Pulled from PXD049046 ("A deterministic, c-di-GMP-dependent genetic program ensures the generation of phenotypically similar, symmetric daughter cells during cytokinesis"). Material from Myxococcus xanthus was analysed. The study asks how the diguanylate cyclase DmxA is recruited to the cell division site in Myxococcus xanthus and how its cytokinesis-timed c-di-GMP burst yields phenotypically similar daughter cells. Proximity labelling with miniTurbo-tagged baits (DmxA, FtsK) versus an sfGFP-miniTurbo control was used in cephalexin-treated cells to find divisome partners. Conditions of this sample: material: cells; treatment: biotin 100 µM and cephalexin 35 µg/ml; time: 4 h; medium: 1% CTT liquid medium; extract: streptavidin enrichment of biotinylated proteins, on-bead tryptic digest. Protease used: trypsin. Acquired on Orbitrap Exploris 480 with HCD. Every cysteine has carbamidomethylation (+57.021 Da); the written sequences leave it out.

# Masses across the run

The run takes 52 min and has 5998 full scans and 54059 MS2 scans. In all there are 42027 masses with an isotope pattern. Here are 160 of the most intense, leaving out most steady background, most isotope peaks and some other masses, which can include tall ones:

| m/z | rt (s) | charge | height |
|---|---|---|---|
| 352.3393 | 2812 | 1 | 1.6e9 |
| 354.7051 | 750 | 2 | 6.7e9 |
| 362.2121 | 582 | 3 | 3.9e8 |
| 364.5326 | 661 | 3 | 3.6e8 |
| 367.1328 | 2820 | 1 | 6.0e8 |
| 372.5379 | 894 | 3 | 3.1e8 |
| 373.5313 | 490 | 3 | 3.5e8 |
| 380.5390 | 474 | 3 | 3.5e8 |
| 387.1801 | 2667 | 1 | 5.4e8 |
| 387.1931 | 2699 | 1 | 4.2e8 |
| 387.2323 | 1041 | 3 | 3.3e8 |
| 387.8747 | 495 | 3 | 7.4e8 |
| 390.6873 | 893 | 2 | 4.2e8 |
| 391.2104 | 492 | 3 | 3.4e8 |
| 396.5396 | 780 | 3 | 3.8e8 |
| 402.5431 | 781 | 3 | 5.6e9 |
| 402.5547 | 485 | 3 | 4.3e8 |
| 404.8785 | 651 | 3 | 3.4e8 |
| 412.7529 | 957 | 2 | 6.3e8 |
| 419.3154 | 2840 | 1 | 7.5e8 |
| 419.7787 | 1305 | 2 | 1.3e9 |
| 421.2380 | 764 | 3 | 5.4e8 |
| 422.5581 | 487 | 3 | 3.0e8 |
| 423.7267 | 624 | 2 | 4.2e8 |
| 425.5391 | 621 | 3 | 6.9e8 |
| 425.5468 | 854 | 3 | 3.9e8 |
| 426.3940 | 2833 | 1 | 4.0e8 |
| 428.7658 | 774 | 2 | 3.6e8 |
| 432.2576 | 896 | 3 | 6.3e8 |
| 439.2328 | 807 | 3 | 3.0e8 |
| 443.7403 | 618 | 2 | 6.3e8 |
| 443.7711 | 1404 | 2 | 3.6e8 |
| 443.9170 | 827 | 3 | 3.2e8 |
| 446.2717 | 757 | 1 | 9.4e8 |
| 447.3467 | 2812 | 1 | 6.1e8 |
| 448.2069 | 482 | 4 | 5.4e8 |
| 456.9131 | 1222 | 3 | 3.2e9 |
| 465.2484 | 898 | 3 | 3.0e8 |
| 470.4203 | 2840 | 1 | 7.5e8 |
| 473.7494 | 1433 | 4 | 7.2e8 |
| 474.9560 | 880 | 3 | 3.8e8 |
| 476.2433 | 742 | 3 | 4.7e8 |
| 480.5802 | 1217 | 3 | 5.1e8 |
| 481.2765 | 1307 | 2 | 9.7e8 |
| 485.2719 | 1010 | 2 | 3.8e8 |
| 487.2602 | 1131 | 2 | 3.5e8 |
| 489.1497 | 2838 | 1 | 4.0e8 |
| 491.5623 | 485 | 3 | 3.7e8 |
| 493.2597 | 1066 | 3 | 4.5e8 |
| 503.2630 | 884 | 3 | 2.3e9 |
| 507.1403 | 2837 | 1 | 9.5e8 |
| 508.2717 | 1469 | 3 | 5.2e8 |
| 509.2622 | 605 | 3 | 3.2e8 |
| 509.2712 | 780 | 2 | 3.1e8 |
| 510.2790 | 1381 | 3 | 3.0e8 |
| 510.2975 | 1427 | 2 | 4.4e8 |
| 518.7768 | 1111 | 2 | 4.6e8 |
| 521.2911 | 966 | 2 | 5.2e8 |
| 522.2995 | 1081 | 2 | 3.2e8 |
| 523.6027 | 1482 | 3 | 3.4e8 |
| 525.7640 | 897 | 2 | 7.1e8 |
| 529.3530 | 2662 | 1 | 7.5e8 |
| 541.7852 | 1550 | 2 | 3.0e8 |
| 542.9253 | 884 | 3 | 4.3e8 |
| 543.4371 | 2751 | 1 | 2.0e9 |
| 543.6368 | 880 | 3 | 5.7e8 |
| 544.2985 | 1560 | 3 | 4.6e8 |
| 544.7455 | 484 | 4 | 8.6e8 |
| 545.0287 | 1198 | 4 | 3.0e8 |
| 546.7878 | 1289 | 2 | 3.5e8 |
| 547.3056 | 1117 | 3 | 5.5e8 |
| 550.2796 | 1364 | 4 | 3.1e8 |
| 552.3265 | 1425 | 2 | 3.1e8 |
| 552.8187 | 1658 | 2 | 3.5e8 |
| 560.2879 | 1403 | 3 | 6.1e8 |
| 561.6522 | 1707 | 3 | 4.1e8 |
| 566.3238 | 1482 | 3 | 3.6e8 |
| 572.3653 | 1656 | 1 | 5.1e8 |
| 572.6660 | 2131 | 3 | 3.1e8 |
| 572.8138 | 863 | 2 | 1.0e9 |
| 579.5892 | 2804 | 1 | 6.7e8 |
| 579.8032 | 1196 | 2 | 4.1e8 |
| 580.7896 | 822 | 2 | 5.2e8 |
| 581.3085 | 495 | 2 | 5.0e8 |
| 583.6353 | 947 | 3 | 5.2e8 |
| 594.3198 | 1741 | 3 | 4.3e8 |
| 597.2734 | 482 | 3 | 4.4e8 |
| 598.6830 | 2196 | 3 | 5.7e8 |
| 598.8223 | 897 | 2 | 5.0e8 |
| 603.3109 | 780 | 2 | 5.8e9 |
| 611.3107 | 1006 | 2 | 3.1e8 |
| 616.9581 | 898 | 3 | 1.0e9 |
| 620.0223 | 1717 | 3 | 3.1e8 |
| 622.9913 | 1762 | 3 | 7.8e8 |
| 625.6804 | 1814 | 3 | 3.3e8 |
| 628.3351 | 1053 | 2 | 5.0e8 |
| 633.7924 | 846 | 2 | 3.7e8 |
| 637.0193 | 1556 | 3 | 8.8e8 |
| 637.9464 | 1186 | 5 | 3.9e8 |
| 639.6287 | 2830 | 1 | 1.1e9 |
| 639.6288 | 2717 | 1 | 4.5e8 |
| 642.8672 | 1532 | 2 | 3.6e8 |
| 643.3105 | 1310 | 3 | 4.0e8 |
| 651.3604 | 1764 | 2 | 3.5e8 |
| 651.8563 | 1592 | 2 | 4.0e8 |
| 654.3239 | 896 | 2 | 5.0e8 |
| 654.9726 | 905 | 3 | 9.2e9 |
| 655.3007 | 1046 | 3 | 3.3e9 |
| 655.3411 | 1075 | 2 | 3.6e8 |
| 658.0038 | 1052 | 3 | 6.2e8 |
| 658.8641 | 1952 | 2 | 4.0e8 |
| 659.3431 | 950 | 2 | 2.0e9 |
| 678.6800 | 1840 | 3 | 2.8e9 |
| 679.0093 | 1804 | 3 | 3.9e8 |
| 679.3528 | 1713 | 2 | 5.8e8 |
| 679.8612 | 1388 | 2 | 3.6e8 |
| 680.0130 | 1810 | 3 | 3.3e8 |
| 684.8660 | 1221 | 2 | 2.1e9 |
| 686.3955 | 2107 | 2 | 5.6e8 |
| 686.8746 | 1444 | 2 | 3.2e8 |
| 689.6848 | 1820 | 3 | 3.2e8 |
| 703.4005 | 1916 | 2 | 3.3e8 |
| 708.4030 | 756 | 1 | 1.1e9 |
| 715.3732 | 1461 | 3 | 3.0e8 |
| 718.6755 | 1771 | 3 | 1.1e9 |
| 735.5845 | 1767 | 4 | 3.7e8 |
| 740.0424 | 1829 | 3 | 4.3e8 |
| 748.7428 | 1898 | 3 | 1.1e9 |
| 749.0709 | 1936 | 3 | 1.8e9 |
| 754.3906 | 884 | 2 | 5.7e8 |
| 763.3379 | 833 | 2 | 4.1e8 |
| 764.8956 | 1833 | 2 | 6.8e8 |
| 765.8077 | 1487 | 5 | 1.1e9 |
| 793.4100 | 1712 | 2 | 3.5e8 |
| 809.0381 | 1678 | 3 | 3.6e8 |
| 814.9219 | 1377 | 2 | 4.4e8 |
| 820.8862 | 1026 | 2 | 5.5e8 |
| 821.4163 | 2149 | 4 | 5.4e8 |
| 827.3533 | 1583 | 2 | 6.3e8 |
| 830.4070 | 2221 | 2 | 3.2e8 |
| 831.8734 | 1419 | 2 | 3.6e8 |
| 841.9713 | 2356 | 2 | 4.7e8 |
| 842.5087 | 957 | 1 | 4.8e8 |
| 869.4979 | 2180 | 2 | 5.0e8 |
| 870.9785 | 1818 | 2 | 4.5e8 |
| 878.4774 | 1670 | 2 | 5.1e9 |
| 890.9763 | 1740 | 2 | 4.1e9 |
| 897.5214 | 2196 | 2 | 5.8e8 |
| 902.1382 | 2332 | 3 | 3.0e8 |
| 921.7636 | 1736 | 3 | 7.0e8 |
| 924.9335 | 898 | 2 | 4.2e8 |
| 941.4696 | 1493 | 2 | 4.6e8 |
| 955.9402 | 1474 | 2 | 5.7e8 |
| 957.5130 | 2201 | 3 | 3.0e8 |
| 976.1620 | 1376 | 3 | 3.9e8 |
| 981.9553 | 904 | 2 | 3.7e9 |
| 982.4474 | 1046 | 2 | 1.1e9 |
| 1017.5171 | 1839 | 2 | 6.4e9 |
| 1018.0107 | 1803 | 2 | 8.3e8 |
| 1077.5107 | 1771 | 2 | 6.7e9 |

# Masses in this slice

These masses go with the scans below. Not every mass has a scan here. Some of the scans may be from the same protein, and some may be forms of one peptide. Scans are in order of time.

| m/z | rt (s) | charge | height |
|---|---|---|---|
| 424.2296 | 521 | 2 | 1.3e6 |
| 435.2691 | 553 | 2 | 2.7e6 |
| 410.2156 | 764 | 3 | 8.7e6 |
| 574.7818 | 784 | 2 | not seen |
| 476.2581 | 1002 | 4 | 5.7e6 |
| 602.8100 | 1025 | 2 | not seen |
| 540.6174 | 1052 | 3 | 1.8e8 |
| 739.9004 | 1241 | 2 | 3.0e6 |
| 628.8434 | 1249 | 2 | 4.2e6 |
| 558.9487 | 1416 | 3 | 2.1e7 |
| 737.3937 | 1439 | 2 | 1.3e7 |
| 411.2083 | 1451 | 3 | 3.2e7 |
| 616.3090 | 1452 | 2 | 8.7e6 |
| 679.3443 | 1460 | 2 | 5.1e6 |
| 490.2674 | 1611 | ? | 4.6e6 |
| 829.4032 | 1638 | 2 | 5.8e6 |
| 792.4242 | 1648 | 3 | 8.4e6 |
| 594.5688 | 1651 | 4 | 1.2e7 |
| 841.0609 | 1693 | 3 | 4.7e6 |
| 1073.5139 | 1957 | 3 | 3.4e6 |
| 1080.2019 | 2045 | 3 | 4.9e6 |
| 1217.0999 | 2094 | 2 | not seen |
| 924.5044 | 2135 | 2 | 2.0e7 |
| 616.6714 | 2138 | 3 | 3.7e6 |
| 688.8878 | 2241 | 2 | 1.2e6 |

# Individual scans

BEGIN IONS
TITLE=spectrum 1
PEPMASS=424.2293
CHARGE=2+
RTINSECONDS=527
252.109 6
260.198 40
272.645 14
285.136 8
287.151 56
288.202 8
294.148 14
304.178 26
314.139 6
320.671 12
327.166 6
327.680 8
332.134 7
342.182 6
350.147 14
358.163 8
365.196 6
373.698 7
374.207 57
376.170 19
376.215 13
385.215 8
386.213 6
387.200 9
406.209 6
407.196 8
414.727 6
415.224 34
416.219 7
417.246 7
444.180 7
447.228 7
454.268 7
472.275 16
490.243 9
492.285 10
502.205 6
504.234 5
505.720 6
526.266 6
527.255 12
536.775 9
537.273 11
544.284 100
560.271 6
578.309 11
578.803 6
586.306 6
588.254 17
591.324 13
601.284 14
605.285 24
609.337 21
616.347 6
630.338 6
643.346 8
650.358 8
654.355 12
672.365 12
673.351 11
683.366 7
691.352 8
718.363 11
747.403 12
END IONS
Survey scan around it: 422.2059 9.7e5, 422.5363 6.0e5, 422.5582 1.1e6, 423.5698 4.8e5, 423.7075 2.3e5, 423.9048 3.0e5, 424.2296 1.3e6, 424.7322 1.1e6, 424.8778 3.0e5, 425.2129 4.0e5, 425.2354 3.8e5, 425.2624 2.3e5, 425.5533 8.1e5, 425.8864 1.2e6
Annotation:
* 447.228 = y4
* 544.284 = y5 +P
* 272.645 = y5^2
* 304.178 = b2 +FR
* 586.306 = b5 +PGQ
* 673.351 = b6 +S
* 526.266 = y5-H2O
* 527.255 = y5-NH3
* 683.366 = y6-NH3
* 342.182 = y6-NH3^2
* 287.151 = b2-NH3
* 415.224 = p-H2O^2
Hits:
1. FRPGQSR (0.90)
From: Glyoxalase (MXAN_2224, Q1DA78)

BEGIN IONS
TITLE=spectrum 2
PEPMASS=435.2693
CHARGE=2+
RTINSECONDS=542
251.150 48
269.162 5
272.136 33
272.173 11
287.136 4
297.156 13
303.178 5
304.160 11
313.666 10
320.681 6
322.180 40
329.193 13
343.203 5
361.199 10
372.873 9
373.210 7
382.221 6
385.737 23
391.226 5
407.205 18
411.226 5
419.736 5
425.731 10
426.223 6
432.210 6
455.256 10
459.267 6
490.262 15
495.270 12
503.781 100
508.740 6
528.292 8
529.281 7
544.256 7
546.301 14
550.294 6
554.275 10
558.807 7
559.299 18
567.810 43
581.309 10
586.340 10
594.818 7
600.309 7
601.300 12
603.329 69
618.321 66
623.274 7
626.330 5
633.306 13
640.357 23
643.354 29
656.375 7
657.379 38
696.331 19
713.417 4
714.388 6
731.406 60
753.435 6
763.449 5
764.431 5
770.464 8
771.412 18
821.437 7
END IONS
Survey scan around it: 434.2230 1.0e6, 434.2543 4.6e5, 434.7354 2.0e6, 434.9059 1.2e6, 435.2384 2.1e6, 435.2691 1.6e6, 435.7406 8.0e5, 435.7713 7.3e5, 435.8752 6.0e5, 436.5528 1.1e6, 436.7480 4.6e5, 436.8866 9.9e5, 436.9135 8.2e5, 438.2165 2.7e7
Annotation:
* 272.173 = y2 +PR
* 586.340 = y5 +TGR
* 657.379 = y6 +A
* 329.193 = y6^2
* 770.464 = y7 +L
* 385.737 = y7^2
* 640.357 = y6-NH3
* 320.681 = y6-NH3^2
* 753.435 = y7-NH3
Hits:
1. VLATGRPR (0.60)
2. another sequence or form (0.40)
From: Glyoxalase (MXAN_2224, Q1DA78), if the peptide is right
Probable second peptide in the scan: VGAPSGVQR, 2+, precursor 435.74. Ions: y2 303.178, y4 459.267, y5 546.301, y6 643.354, y7 714.388, y8 771.412

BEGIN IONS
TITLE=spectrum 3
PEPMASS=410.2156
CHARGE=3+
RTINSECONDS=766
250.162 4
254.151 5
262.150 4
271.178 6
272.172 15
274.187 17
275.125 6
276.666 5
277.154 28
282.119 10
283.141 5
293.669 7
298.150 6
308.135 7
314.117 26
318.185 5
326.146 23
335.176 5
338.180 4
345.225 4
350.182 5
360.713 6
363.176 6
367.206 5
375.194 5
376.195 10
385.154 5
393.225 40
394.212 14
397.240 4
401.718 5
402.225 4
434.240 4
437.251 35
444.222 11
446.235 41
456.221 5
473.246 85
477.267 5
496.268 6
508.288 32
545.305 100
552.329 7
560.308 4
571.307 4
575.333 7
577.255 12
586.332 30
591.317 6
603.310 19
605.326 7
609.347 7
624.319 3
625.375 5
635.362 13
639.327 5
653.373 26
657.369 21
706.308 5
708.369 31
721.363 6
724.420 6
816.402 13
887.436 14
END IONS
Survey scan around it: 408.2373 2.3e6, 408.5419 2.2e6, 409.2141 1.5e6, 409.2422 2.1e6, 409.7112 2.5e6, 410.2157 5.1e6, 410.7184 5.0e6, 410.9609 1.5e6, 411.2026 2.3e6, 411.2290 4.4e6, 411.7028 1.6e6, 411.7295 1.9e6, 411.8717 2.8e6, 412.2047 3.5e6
Annotation:
* 335.176 = y3 +GMK
* 434.240 = y4 +V
* 571.307 = y5 +H
* 816.402 = y8 +GST
* 887.436 = y9 +A
* 444.222 = y9^2
Hits:
1. IEVAGSTHVGMK (0.90)
From: Protein phosphatase 1 (pph1, Q9KIU5)

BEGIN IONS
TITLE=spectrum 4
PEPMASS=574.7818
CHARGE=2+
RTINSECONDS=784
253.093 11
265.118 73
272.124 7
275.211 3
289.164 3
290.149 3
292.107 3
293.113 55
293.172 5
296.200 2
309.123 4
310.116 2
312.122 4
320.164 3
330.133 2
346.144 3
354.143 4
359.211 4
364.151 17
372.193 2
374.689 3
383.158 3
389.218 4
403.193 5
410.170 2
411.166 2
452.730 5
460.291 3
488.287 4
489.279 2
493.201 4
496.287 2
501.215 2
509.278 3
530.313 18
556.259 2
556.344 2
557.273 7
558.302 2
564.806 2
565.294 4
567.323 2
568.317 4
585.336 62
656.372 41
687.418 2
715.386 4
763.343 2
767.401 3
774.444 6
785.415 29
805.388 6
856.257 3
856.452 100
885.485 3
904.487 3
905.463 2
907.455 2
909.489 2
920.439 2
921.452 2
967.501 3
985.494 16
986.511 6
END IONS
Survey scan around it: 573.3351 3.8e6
Annotation:
* 290.149 = y2 +DR
* 389.218 = y3 +V
* 488.287 = y4 +V
* 585.336 = y5 +P
* 293.172 = y5^2
* 656.372 = y6 +A
* 785.415 = y7 +E
* 856.452 = y8 +A
* 985.494 = y9 +E
* 293.113 = b2 +YE
* 364.151 = b3 +A
* 567.323 = y5-H2O
* 767.401 = y7-H2O
* 265.118 = a2
* 272.124 = AEA internal
Hits:
1. YEAEAPVVDR (0.99)
From: Glyoxalase (MXAN_2224, Q1DA78)

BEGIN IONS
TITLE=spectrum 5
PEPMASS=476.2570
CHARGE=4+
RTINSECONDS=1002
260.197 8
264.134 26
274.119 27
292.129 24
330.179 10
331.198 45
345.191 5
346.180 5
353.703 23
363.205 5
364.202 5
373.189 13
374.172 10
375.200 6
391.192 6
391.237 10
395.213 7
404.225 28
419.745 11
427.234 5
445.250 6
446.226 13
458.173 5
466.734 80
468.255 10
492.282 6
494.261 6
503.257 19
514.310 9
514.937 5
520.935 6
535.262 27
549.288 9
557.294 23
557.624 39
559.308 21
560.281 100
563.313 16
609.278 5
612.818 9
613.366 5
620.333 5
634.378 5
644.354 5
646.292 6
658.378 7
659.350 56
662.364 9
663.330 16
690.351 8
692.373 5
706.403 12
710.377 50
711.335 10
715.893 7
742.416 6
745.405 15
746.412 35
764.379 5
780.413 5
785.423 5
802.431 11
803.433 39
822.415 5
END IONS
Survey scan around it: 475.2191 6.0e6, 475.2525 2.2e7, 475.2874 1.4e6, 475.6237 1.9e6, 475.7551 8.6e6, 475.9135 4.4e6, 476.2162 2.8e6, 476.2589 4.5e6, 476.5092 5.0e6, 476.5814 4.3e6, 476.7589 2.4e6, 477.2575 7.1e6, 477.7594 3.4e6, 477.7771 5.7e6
Annotation:
* 514.310 = y5
* 613.366 = y6 +V
* 742.416 = y7 +E
* 445.250 = y8^2 +F
* 559.308 = y10^2 +VE
* 715.893 = y13^2 +GQK
* 780.413 = y14^2 +E
* 785.423 = b7
* 363.205 = y7-NH3^2
Hits:
1. TLQEGQKVEFEVGRGPK (0.80)
2. TLQEGQKVEFDVARGPK (0.10)
From: Cold-shock protein (cspC, Q9ZFK7), if the peptide is right
Probable second peptide in the scan: FGSVLDPSK, 2+, precursor 475.25. Ions: b3 292.129, y3 331.198, y4 446.226, y6 658.378, y7 745.405, y8 802.431

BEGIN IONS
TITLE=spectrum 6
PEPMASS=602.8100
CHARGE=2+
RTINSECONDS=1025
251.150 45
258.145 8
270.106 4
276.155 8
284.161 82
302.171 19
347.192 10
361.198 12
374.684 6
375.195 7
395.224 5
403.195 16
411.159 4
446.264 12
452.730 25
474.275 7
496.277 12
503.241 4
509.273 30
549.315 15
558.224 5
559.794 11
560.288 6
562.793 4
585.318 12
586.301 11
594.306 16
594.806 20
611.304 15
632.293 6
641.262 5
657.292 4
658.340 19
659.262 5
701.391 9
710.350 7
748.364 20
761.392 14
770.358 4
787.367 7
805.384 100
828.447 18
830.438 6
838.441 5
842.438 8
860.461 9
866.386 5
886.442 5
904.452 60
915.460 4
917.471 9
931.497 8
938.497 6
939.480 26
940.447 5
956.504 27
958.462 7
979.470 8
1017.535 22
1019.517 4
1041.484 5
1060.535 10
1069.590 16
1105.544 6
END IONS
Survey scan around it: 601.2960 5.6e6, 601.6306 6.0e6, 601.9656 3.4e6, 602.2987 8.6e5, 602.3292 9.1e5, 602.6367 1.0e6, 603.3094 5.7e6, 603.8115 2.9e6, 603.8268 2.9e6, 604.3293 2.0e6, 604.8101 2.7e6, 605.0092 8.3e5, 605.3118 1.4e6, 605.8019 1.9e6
Annotation:
* 474.275 = y4
* 701.391 = y6 +VQ
* 830.438 = y7 +E
* 917.471 = y8 +S
* 1105.544 = y10 +ST
* 375.195 = b4
* 347.192 = a4
* 594.306 = p-NH3^2
* 594.806 = p-NH3^2+i
Hits:
1. VSTSEVQDALR (0.90)
From: VWA domain-containing protein (HNV28_00855, A0A4Y6CBL6)
Probable second peptide in the scan: STLVGHDTFTK, 2+, precursor 603.31. Ions: b3 302.171, y4 496.277, y5 611.304, b7 710.350, y6 748.364, y7 805.384, y8 904.452, b9 958.462, y9 1017.535

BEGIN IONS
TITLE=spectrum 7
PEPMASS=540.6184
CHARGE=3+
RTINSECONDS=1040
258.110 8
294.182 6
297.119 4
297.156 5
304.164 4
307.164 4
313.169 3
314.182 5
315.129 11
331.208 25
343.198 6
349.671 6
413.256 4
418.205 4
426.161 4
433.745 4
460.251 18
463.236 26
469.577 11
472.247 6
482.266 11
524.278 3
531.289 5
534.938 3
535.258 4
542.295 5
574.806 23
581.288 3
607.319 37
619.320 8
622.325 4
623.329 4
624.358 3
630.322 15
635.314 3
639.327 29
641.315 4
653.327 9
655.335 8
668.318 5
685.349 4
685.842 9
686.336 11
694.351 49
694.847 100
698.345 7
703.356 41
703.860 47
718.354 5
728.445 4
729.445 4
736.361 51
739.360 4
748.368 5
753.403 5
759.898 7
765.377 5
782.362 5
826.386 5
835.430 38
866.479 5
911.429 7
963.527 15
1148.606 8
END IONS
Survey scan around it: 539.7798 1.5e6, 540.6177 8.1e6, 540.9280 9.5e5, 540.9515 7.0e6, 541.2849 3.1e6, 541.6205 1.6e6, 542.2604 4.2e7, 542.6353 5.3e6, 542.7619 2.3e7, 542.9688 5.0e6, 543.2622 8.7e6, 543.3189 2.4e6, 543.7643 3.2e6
Annotation:
* 331.208 = y3 +VGR
* 460.251 = y4 +E
* 607.319 = y5 +F
* 304.164 = y5^2
* 736.361 = y6 +E
* 835.430 = y7 +V
* 963.527 = y8 +K
* 482.266 = y8^2
* 1148.606 = y10 +GQ
* 574.806 = y10^2
* 639.327 = y11^2 +E
* 703.356 = y12^2 +Q
* 759.898 = y13^2 +L
* 343.198 = b3 +TLQ
* 314.182 = y3-NH3
* 718.354 = y6-H2O
* 630.322 = y11-H2O^2
* 694.351 = y12-H2O^2
* 866.479 = b8-H2O
* 686.336 = b12-NH3^2
* 534.938 = p-NH3^3
* 258.110 = QE internal
* 297.119 = QEG-H2O internal
* 315.129 = QEG internal
* 703.860 = y12^2+i
Hits:
1. TLQEGQKVEFEVGR (0.98)
From: Cold-shock protein (cspC, Q9ZFK7)

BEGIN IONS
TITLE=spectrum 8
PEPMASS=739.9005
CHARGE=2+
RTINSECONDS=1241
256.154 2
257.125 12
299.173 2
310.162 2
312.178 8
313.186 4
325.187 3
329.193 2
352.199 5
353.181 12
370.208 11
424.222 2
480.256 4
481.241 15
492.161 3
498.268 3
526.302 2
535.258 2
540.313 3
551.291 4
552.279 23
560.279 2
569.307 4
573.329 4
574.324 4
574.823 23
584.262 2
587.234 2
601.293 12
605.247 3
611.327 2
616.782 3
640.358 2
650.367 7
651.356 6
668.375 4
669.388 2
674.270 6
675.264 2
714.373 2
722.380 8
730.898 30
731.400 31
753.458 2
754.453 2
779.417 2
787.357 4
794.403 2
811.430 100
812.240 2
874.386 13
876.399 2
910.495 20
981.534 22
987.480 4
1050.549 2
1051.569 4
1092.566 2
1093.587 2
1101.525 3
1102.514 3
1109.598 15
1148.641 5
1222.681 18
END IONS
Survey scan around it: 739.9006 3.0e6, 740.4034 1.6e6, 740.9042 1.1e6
Annotation:
* 601.293 = y5
* 714.373 = y6 +L
* 811.430 = y7 +P
* 910.495 = y8 +V
* 981.534 = y9 +A
* 1109.598 = y10 +Q
* 1222.681 = y11 +L
* 257.125 = b2 +QQ
* 370.208 = b3 +L
* 498.268 = b4 +Q
* 569.307 = b5 +A
* 668.375 = b6 +V
* 584.262 = y5-NH3
* 794.403 = y7-NH3
* 1092.566 = y10-NH3
* 352.199 = b3-H2O
* 353.181 = b3-NH3
* 480.256 = b4-H2O
* 481.241 = b4-NH3
* 551.291 = b5-H2O
* 552.279 = b5-NH3
* 650.367 = b6-H2O
* 730.898 = p-H2O^2
* 299.173 = QAV internal
* 313.186 = LQA internal
* 731.400 = p-H2O^2+i
Hits:
1. QQLQAVPLPEEAR (0.99)
From: Glyoxalase (MXAN_2224, Q1DA78)
Probable second peptide in the scan: DMMNLSLSCDHR, 2+, precursor 739.81. Ions: y2 312.178, b4 492.161, y4 587.234, b5 605.247, y5 674.270, y6 787.357, y7 874.386

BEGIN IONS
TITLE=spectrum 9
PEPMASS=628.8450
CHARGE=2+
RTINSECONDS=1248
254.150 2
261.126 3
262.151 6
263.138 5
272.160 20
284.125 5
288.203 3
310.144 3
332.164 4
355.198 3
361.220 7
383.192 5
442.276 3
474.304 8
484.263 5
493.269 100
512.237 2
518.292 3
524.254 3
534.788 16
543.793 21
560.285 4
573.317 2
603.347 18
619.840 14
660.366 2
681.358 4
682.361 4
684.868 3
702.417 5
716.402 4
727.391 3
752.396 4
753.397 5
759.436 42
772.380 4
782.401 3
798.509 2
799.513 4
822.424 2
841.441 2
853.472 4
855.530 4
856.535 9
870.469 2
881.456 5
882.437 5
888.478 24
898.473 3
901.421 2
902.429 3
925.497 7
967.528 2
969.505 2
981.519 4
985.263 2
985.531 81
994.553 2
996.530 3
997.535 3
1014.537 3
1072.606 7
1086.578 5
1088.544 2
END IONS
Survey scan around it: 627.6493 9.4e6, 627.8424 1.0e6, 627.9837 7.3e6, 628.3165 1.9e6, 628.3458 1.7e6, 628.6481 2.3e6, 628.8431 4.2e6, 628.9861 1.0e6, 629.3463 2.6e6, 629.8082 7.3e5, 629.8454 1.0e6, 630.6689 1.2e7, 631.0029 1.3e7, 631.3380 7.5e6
Annotation:
* 262.151 = y2 +SR
* 361.220 = y3 +V
* 474.304 = y4 +I
* 603.347 = y5 +E
* 702.417 = y6 +V
* 759.436 = y7 +G
* 888.478 = y8 +E
* 985.531 = y9 +P
* 493.269 = y9^2
* 1086.578 = y10 +T
* 543.793 = y10^2
* 272.160 = b3 +GLT
* 870.469 = y8-H2O
* 967.528 = y9-H2O
* 484.263 = y9-H2O^2
* 534.788 = y10-H2O^2
* 254.150 = b3-H2O
* 619.840 = p-H2O^2
* 284.125 = PEG internal
* 383.192 = PEGV internal
* 512.237 = PEGVE internal
Hits:
1. GLTPEGVEIVSR (0.99)
From: VWA domain-containing protein (HNV28_00855, A0A4Y6CBL6)

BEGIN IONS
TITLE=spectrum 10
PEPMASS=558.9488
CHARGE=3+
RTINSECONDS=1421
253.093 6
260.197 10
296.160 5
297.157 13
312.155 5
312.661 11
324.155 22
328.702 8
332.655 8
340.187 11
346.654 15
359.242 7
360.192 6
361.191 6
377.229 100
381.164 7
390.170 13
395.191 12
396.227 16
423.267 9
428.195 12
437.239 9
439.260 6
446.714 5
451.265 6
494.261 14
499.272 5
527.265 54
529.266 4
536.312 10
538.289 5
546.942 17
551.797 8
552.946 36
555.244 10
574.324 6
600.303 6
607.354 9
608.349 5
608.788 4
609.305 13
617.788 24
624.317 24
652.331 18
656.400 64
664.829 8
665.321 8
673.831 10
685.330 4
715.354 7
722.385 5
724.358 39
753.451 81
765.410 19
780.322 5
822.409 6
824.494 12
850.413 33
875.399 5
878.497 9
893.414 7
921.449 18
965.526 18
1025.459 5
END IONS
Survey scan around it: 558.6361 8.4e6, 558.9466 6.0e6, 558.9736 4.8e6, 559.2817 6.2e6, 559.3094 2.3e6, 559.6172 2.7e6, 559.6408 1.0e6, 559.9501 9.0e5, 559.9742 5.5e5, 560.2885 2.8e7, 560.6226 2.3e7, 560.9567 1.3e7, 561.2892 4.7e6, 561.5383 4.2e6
Annotation:
* 260.197 = y2 +LK
* 423.267 = y3 +Y
* 538.289 = y4 +D
* 652.331 = y5 +N
* 765.410 = y6 +L
* 878.497 = y7 +L
* 965.526 = y8 +S
* 551.797 = y9^2 +H
* 609.305 = y10^2 +D
* 673.831 = y11^2 +E
* 724.358 = y12^2 +T
* 600.303 = y10-H2O^2
* 664.829 = y11-H2O^2
* 665.321 = y11-NH3^2
* 715.354 = y12-H2O^2
* 312.155 = b3-NH3
* 555.244 = b5-H2O
* 346.654 = b6-H2O^2
* 780.322 = b7-NH3
* 390.170 = b7-H2O^2
* 893.414 = b8-NH3
* 446.714 = b8-H2O^2
* 617.788 = b11-H2O^2
* 552.946 = p-H2O^3
* 451.265 = HSLL internal
Hits:
1. QVTEDHSLLNDYLK (0.99)
From: Protein phosphatase 1 (pph1, Q9KIU5)
Probable second peptide in the scan: VPAQMPPEAPPELVAK, 3+, precursor 558.63. Ions: b4 396.227, b5 527.265, b6 624.317, y6 656.400, y7 753.451, b8 850.413, b9 921.449

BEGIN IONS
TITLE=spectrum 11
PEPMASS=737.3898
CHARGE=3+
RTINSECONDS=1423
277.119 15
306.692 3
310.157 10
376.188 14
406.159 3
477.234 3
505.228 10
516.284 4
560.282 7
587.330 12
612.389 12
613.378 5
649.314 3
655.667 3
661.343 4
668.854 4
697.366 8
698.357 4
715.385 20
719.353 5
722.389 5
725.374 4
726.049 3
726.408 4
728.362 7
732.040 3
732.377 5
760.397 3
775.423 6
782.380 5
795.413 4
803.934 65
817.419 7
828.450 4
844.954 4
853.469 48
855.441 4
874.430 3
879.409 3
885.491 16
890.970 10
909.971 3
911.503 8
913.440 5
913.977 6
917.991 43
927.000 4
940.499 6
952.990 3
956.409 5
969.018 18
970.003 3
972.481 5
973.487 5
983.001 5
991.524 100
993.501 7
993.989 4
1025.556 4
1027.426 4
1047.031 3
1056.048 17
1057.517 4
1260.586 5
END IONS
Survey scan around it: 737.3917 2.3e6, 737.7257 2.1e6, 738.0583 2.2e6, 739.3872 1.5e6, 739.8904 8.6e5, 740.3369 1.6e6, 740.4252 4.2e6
Annotation:
* 516.284 = y4
* 587.330 = y5 +A
* 715.385 = y6 +Q
* 885.491 = y8 +GL
* 668.854 = y10^2 +PK[Biotin]
* 697.366 = y11^2 +G
* 775.423 = y12^2 +R
* 803.934 = y13^2 +G
* 853.469 = y14^2 +V
* 917.991 = y15^2 +E
* 991.524 = y16^2 +F
* 1056.048 = y17^2 +E
* 376.188 = b3 +VEF
* 505.228 = b4 +E
* 817.419 = b7 +VGR
* 874.430 = b8 +G
* 698.357 = y6-NH3
* 795.413 = y13-NH3^2
* 844.954 = y14-NH3^2
* 983.001 = y16-NH3^2
* 1047.031 = y17-H2O^2
* 477.234 = a4
* 277.119 = EF internal
* 406.159 = EFE internal
Hits:
1. VEFEVGRGPK[Biotin]GLQAQNVR (0.90)
From: Cold-shock protein (cspC, Q9ZFK7)

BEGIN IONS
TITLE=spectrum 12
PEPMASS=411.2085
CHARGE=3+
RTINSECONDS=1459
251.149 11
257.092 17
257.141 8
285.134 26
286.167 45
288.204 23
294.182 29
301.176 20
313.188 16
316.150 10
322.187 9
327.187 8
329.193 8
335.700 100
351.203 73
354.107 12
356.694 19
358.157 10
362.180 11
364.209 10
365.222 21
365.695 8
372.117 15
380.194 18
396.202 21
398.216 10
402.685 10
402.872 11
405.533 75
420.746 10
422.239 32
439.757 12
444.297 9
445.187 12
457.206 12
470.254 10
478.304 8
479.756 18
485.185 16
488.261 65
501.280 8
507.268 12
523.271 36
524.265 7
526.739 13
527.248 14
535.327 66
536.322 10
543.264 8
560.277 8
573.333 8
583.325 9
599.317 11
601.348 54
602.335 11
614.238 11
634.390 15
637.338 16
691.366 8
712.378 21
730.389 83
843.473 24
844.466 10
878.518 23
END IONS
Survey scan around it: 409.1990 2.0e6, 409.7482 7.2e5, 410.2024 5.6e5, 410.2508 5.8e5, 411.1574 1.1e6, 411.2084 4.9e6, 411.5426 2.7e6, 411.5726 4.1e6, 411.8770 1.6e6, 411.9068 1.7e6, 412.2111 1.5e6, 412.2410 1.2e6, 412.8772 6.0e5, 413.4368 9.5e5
Annotation:
* 351.203 = y3 +FGK
* 488.261 = y4 +H
* 601.348 = y5 +L
* 301.176 = y5^2
* 730.389 = y6 +E
* 365.695 = y6^2
* 843.473 = y7 +I
* 422.239 = y7^2
* 479.756 = y8^2 +D
* 523.271 = y9^2 +S
* 470.254 = y4-H2O
* 712.378 = y6-H2O
* 356.694 = y6-H2O^2
* 405.533 = p-NH3^3
* 316.150 = SDI internal
* 362.180 = ELH-H2O internal
* 380.194 = ELH internal
* 398.216 = LHF internal
Hits:
1. WSDIELHFGK (0.99)
From: Glyoxalase (MXAN_2224, Q1DA78)

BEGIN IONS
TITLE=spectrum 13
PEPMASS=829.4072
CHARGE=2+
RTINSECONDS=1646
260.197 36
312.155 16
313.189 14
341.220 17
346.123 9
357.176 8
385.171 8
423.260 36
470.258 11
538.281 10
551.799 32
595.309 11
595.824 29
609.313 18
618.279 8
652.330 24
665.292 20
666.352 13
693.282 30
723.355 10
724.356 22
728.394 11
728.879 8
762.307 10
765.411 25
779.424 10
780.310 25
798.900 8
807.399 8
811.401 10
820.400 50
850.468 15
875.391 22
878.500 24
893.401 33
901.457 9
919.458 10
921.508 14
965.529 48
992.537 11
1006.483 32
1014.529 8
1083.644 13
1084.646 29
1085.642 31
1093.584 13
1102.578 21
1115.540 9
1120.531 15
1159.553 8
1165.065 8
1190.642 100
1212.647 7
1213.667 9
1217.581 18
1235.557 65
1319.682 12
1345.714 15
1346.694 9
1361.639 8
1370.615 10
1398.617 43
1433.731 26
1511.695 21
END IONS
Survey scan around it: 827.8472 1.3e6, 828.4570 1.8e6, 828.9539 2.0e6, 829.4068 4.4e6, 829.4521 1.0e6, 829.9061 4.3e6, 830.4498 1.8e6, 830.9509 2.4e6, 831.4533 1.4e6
Relative to scan 10, the neutral mass is about 17.02 Da lighter. Recurring here: that scan's y4, y5, y6, y7, y8, y9^2, y10^2 and y12^2.
Annotation:
* 260.197 = y2 +LK
* 423.260 = y3 +Y
* 538.281 = y4 +D
* 652.330 = y5 +N
* 765.411 = y6 +L
* 878.500 = y7 +L
* 965.529 = y8 +S
* 1102.578 = y9 +H
* 551.799 = y9^2
* 609.313 = y10^2 +D
* 724.356 = y12^2 +TE
* 312.155 = b3 +[Gln->pyro-Glu]-QVT
* 693.282 = b6 +EDH
* 780.310 = b7 +S
* 893.401 = b8 +L
* 1006.483 = b9 +L
* 1120.531 = b10 +N
* 1235.557 = b11 +D
* 618.279 = b11^2
* 1398.617 = b12 +Y
* 1511.695 = b13 +L
* 762.307 = b7-H2O
* 875.391 = b8-H2O
* 665.292 = a6
* 1370.615 = a12
* 820.400 = p-H2O^2
* 341.220 = LLN internal
* 346.123 = TED internal
Hits:
1. [Gln->pyro-Glu]-QVTEDHSLLNDYLK (0.99)
From: Protein phosphatase 1 (pph1, Q9KIU5)

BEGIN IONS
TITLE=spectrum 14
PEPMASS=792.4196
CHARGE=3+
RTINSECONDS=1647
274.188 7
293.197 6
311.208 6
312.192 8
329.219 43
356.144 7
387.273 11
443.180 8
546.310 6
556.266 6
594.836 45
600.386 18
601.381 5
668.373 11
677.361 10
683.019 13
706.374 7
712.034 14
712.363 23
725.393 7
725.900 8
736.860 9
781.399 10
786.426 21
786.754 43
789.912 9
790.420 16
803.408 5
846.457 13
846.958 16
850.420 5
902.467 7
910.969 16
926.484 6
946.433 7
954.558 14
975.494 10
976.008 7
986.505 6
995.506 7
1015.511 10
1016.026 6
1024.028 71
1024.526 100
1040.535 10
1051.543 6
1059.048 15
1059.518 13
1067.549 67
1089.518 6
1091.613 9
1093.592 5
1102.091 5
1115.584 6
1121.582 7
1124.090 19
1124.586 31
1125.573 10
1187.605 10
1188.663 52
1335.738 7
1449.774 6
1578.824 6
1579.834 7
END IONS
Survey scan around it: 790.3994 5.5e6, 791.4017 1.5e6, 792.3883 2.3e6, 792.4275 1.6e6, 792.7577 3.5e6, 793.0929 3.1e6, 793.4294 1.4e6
Annotation:
* 274.188 = y2 +VR
* 387.273 = y3 +I
* 600.386 = y5 +NV
* 954.558 = y6 +K[Biotin]
* 1091.613 = y7 +H
* 546.310 = y7^2
* 1188.663 = y8 +P
* 594.836 = y8^2
* 1335.738 = y9 +F
* 668.373 = y9^2
* 1449.774 = y10 +N
* 725.393 = y10^2
* 1578.824 = y11 +E
* 789.912 = y11^2
* 846.457 = y12^2 +I
* 910.969 = y13^2 +E
* 975.494 = y14^2 +E
* 1024.028 = y15^2 +P
* 683.019 = y15^3
* 1067.549 = y16^2 +S
* 712.034 = y16^3
* 1124.090 = y17^2 +L
* 329.219 = b3 +KLS
* 926.484 = b8
* 1040.535 = b9 +N
* 1187.605 = b10 +F
* 1051.543 = b16^2
* 781.399 = y11-NH3^2
* 902.467 = y13-NH3^2
* 1015.511 = y15-NH3^2
* 1115.584 = y17-NH3^2
* 311.208 = b3-H2O
* 312.192 = b3-NH3
* 786.426 = p-H2O^3
* 786.754 = p-NH3^3
* 356.144 = PEE internal
* 443.180 = SPEE internal
* 712.363 = y16^3+i
* 725.900 = y10^2+i
* 790.420 = y11^2+i
* 846.958 = y12^2+i
* 1024.526 = y15^2+i
* 1124.586 = y17^2+i
* 1579.834 = y11+i
Hits:
1. KLSPEEIENFPHK[Biotin]NVIVR (0.90)
From: Protein phosphatase 1 (pph1, Q9KIU5)

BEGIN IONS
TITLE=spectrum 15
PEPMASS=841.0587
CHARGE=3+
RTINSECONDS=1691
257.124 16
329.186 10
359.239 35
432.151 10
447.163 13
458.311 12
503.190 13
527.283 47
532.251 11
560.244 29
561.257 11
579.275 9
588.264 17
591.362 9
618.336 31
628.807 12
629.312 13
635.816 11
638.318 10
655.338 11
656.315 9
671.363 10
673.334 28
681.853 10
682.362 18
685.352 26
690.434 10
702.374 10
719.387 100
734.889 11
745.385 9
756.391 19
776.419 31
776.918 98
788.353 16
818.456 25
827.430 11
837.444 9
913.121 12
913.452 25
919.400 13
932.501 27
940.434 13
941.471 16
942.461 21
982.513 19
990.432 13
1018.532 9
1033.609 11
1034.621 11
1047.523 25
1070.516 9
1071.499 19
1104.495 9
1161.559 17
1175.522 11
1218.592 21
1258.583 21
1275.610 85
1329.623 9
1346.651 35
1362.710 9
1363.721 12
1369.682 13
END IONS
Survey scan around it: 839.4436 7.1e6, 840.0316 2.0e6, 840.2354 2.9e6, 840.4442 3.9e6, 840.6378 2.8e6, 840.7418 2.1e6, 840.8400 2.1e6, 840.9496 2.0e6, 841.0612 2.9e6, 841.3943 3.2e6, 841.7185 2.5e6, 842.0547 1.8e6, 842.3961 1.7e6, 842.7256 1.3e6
Annotation:
* 359.239 = y3 +LAR
* 458.311 = y4 +V
* 618.336 = y5 +C
* 719.387 = y6 +T
* 818.456 = y7 +V
* 932.501 = y8 +N
* 1047.523 = y9 +D
* 1161.559 = y10 +N
* 1218.592 = y11 +G
* 1275.610 = y12 +G
* 638.318 = y12^2
* 1346.651 = y13 +A
* 447.163 = b4
* 560.244 = b5 +L
* 673.334 = b6 +I
* 788.353 = b7 +D
* 919.400 = b8 +M
* 990.432 = b9 +A
* 1104.495 = b10 +N
* 1175.522 = b11 +A
* 702.374 = y6-NH3
* 1258.583 = y12-NH3
* 629.312 = y12-H2O^2
* 1329.623 = y13-NH3
* 656.315 = b6-NH3
* 532.251 = a5
* 257.124 = ANA internal
* 432.151 = DMAN internal
Hits:
1. ACSQLIDMANAAGGNDNVTCVLAR (0.99)
From: Protein phosphatase 1 (pph1, Q9KIU5)
Probable second peptide in the scan: VTGLDVNMSYAANLENATQPDAPK, 3+, precursor 840.41. Ions: y5 527.283, y6 655.338, y7 756.391, y8 827.430, y9 941.471, y10 1070.516

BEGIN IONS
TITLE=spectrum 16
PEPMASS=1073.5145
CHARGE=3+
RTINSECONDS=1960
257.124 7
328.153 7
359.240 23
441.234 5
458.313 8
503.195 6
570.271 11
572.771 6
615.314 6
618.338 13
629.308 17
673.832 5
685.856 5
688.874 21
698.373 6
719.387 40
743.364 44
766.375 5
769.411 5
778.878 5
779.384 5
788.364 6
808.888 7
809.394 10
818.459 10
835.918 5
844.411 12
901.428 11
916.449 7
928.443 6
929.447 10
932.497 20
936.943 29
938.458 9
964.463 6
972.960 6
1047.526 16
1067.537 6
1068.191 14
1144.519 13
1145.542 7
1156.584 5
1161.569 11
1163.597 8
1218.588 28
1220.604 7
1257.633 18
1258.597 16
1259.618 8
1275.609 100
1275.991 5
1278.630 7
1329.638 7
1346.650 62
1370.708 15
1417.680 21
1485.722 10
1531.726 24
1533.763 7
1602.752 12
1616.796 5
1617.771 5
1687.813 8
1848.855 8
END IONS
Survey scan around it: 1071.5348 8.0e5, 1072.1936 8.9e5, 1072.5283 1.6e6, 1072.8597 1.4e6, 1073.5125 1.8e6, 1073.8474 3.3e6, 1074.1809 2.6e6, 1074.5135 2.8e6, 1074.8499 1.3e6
Relative to scan 15, the neutral mass is about 697.37 Da heavier. The peaks in common include scan 15's y6, y7, y8, y9, y10, y11, y12 and y13. Moved by the same mass: that scan's b4 to 1144.519 (b10 here), b5 to 1257.633 (b11 here), b6 to 1370.708 (b12 here), b7 to 1485.722 (b13 here), b8 to 1616.796 (b14 here).
Annotation:
* 359.240 = y3 +LAR
* 458.313 = y4 +V
* 618.338 = y5 +C
* 719.387 = y6 +T
* 818.459 = y7 +V
* 932.497 = y8 +N
* 1047.526 = y9 +D
* 1161.569 = y10 +N
* 1218.588 = y11 +G
* 1275.609 = y12 +G
* 1346.650 = y13 +A
* 673.832 = y13^2
* 1417.680 = y14 +A
* 1531.726 = y15 +N
* 766.375 = y15^2
* 1602.752 = y16 +A
* 1848.855 = y18 +DM
* 1145.542 = y22^2
* 964.463 = y27^3
* 328.153 = b3 +TPE
* 441.234 = b4 +L
* 570.271 = b5 +E
* 698.373 = b6 +K
* 769.411 = b7 +A
* 929.447 = b8 +C
* 1144.519 = b10 +SQ
* 572.771 = b10^2
* 1257.633 = b11 +L
* 629.308 = b11^2
* 1370.708 = b12 +I
* 685.856 = b12^2
* 1485.722 = b13 +D
* 743.364 = b13^2
* 1616.796 = b14 +M
* 808.888 = b14^2
* 1687.813 = b15 +A
* 844.411 = b15^2
* 901.428 = b16^2 +N
* 936.943 = b17^2 +A
* 1258.597 = y12-NH3
* 1329.638 = y13-NH3
* 972.960 = y19-NH3^2
* 928.443 = b17-NH3^2
* 257.124 = ANA internal
* 809.394 = b14^2+i
Hits:
1. TPELEKACSQLIDMANAAGGNDNVTCVLAR (0.99)
From: Protein phosphatase 1 (pph1, Q9KIU5)

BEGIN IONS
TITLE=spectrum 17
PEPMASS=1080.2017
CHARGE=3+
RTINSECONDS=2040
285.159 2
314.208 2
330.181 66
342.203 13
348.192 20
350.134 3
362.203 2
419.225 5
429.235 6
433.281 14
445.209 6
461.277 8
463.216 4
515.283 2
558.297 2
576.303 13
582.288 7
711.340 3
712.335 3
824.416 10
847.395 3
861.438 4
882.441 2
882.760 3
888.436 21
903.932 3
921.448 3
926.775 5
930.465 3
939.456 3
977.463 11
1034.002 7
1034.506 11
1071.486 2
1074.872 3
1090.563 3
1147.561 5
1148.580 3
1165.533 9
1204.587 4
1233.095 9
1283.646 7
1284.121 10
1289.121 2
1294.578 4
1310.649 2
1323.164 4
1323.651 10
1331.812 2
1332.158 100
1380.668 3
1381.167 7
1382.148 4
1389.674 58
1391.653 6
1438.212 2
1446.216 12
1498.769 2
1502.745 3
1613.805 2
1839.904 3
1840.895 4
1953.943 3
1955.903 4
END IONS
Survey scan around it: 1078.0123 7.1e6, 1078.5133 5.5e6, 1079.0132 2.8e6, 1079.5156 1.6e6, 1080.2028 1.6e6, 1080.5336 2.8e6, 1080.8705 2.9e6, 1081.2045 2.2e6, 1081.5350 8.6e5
Annotation:
* 362.203 = y4
* 419.225 = y5 +G
* 582.288 = y6 +Y
* 711.340 = y7 +E
* 824.416 = y8 +L
* 939.456 = y9 +D
* 1165.533 = y11 +PE
* 1294.578 = y12 +E
* 847.395 = y15^2 +QRD
* 903.932 = y16^2 +I
* 1953.943 = y17 +F
* 977.463 = y17^2
* 1034.002 = y18^2 +I
* 1090.563 = y19^2 +I
* 1147.561 = y20^2 +N
* 1204.587 = y21^2 +N
* 1233.095 = y22^2 +G
* 1283.646 = y23^2 +T
* 1332.158 = y24^2 +P
* 1389.674 = y25^2 +D
* 1446.216 = y26^2 +I
* 1502.745 = y27^2 +L
* 348.192 = b3 +FSL
* 461.277 = b4 +I
* 576.303 = b5 +D
* 921.448 = y9-H2O
* 1323.164 = y24-H2O^2
* 1323.651 = y24-NH3^2
* 1380.668 = y25-H2O^2
* 1381.167 = y25-NH3^2
* 330.181 = b3-H2O
* 558.297 = b5-H2O
* 433.281 = a4
* 314.208 = SLI internal
* 342.203 = LID internal
* 350.134 = EYG internal
* 429.235 = SLID internal
* 463.216 = LEYG internal
* 1034.506 = y18^2+i
Hits:
1. FSLIDPTGNNIIFIQRDEPEDLEYGGSAK (0.99)
From: Glyoxalase (MXAN_2224, Q1DA78)

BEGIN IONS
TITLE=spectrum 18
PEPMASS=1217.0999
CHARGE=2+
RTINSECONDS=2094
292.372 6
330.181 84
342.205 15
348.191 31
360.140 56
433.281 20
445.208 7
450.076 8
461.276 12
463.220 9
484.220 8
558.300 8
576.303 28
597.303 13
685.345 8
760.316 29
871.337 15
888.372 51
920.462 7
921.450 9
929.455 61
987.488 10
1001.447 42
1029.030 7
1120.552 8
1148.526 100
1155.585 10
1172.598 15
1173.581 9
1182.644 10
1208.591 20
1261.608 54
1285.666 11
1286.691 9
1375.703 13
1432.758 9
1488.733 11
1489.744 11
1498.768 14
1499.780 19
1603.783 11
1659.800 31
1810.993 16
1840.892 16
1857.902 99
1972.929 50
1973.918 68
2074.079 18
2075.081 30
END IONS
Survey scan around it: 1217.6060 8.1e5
Relative to scan 17, the neutral mass is about 805.40 Da lighter. The peaks in common include that scan's b3, b4 and b5. Shifted by that mass, divided by the ion's charge: scan 17's y11 to 360.140 (y3 here), y17 to 1148.526 (y9 here), y24^2 to 929.455 (y16^2 here).
Annotation:
* 360.140 = y3 +PED
* 760.316 = y6 +RDE
* 888.372 = y7 +Q
* 1001.447 = y8 +I
* 1148.526 = y9 +F
* 1261.608 = y10 +I
* 1488.733 = y12 +NI
* 1659.800 = y14 +GN
* 1857.902 = y16 +PT
* 929.455 = y16^2
* 1972.929 = y17 +D
* 348.191 = b3 +FSL
* 461.276 = b4 +I
* 576.303 = b5 +D
* 1172.598 = b11
* 1285.666 = b12 +I
* 1432.758 = b13 +F
* 2074.079 = b18
* 871.337 = y7-NH3
* 1840.892 = y16-NH3
* 330.181 = b3-H2O
* 558.300 = b5-H2O
* 1029.030 = b18-NH3^2
* 433.281 = a4
* 1208.591 = p-NH3^2
* 342.205 = LID internal
* 484.220 = PTGNN internal
* 597.303 = PTGNNI internal
* 1489.744 = y12+i
* 1973.918 = y17+i
* 2075.081 = b18+i
Hits:
1. FSLIDPTGNNIIFIQRDEPED (0.99)
From: Glyoxalase (MXAN_2224, Q1DA78)

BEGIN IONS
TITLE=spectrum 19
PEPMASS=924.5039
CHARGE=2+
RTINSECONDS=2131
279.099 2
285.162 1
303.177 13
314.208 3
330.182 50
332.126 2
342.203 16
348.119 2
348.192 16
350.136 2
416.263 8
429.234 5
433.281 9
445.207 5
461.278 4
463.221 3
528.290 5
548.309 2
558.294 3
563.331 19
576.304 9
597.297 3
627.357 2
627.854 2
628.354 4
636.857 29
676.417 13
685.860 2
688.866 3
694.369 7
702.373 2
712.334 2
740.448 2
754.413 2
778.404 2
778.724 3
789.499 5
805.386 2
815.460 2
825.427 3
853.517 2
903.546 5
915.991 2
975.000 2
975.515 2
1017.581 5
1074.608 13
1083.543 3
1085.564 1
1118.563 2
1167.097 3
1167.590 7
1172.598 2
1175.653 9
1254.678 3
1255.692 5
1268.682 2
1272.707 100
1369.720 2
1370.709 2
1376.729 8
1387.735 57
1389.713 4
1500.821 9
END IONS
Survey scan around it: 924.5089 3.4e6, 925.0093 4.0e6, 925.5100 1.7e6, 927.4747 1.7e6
Against scan 18, the neutral mass is about 585.19 Da lighter. Recurring here: scan 18's b3, b4, b5 and b11. Shifted by that mass: scan 18's y7 to 303.177 (y2 here), y8 to 416.263 (y3 here), y9 to 563.331 (y4 here), y10 to 676.417 (y5 here), y12 to 903.546 (y7 here).
Annotation:
* 303.177 = y2 +QR
* 416.263 = y3 +I
* 563.331 = y4 +F
* 676.417 = y5 +I
* 789.499 = y6 +I
* 903.546 = y7 +N
* 1017.581 = y8 +N
* 1074.608 = y9 +G
* 1175.653 = y10 +T
* 1272.707 = y11 +P
* 636.857 = y11^2
* 1387.735 = y12 +D
* 694.369 = y12^2
* 1500.821 = y13 +I
* 348.192 = b3 +FSL
* 461.278 = b4 +I
* 576.304 = b5 +D
* 1172.598 = b11
* 1255.692 = y11-NH3
* 627.854 = y11-H2O^2
* 1369.720 = y12-H2O
* 1370.709 = y12-NH3
* 685.860 = y12-NH3^2
* 330.182 = b3-H2O
* 558.294 = b5-H2O
* 433.281 = a4
* 548.309 = a5
* 915.991 = p-NH3^2
* 314.208 = SLI internal
* 342.203 = LID internal
* 429.234 = SLID internal
* 597.297 = PTGNNI internal
Hits:
1. FSLIDPTGNNIIFIQR (0.99)
From: Glyoxalase (MXAN_2224, Q1DA78)

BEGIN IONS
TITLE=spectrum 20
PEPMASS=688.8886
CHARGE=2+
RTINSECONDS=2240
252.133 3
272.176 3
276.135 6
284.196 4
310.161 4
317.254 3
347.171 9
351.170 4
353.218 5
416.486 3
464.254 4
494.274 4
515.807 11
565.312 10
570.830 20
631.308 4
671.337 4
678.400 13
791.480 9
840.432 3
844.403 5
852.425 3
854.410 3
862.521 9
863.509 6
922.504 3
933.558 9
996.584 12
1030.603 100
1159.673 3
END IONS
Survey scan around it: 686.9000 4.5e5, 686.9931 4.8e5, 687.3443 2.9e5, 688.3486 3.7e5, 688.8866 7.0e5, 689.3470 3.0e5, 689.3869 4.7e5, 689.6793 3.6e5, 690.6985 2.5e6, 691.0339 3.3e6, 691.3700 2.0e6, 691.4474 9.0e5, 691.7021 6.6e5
Annotation:
* 494.274 = y4
* 565.312 = y5 +A
* 678.400 = y6 +L
* 791.480 = y7 +L
* 862.521 = y8 +A
* 933.558 = y9 +A
* 1030.603 = y10 +P
* 515.807 = y10^2
* 347.171 = b3 +AFQ
* 570.830 = y11-H2O^2
* 276.135 = FQ internal
* 353.218 = PAAL internal
Hits:
1. AFQPAALLAFATR (0.99)
From: Uncharacterized protein (BHS09_27635, A0AAE6KUI0)

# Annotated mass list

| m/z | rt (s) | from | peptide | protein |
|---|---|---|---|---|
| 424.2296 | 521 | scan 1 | FRPGQSR | Glyoxalase (Q1DA78) |
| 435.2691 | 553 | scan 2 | VLATGRPR (uncertain) | Glyoxalase (Q1DA78), if the peptide is right |
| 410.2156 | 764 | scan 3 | IEVAGSTHVGMK | pph1 |
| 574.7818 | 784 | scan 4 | YEAEAPVVDR | Glyoxalase (Q1DA78) |
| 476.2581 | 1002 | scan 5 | TLQEGQKVEFEVGRGPK (uncertain) | cspC, if the peptide is right |
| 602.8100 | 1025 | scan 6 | VSTSEVQDALR | VWA domain-containing protein (A0A4Y6CBL6) |
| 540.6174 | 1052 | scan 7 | TLQEGQKVEFEVGR | cspC |
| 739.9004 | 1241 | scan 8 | QQLQAVPLPEEAR | Glyoxalase (Q1DA78) |
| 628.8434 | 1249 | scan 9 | GLTPEGVEIVSR | VWA domain-containing protein (A0A4Y6CBL6) |
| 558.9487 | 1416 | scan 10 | QVTEDHSLLNDYLK | pph1 |
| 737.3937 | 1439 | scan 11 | VEFEVGRGPK[Biotin]GLQAQNVR | cspC |
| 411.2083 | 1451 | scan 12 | WSDIELHFGK | Glyoxalase (Q1DA78) |
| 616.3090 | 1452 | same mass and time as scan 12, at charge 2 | WSDIELHFGK | Glyoxalase (Q1DA78) |
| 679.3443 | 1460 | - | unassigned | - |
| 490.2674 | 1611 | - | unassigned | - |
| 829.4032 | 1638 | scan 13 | [Gln->pyro-Glu]-QVTEDHSLLNDYLK | pph1 |
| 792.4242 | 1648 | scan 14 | KLSPEEIENFPHK[Biotin]NVIVR | pph1 |
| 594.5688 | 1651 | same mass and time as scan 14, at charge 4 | KLSPEEIENFPHK[Biotin]NVIVR | pph1 |
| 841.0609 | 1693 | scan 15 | ACSQLIDMANAAGGNDNVTCVLAR | pph1 |
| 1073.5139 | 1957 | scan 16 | TPELEKACSQLIDMANAAGGNDNVTCVLAR | pph1 |
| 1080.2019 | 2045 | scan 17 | FSLIDPTGNNIIFIQRDEPEDLEYGGSAK | Glyoxalase (Q1DA78) |
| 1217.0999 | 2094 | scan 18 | FSLIDPTGNNIIFIQRDEPED | Glyoxalase (Q1DA78) |
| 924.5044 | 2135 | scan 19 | FSLIDPTGNNIIFIQR | Glyoxalase (Q1DA78) |
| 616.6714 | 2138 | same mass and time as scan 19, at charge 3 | FSLIDPTGNNIIFIQR | Glyoxalase (Q1DA78) |
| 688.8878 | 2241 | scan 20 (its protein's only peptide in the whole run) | AFQPAALLAFATR | Uncharacterized protein (A0AAE6KUI0) (rests on one peptide) |

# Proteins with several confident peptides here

- Scans 1, 4, 8, 12, 17, 18 and 19: 7 peptides of Glyoxalase (MXAN_2224, Q1DA78). These scans cover residues 67-76, 127-162, 197-206 and 231-243 of its 280 residues. Scan 2 may belong here too.
- Scans 3, 10, 13, 14, 15 and 16: 5 peptides of Protein phosphatase 1 (pph1, Q9KIU5). These scans cover residues 3-14, 142-155, 158-175 and 221-250 of its 254 residues.
- Scans 6 and 9: 2 peptides of VWA domain-containing protein (HNV28_00855, A0A4Y6CBL6). These scans cover residues 19-29 and 179-190 of its 465 residues.
- Scans 7 and 11: 2 peptides of Cold-shock protein (cspC, Q9ZFK7). These scans cover residues 41-65 of its 67 residues. Scan 5 may belong here too.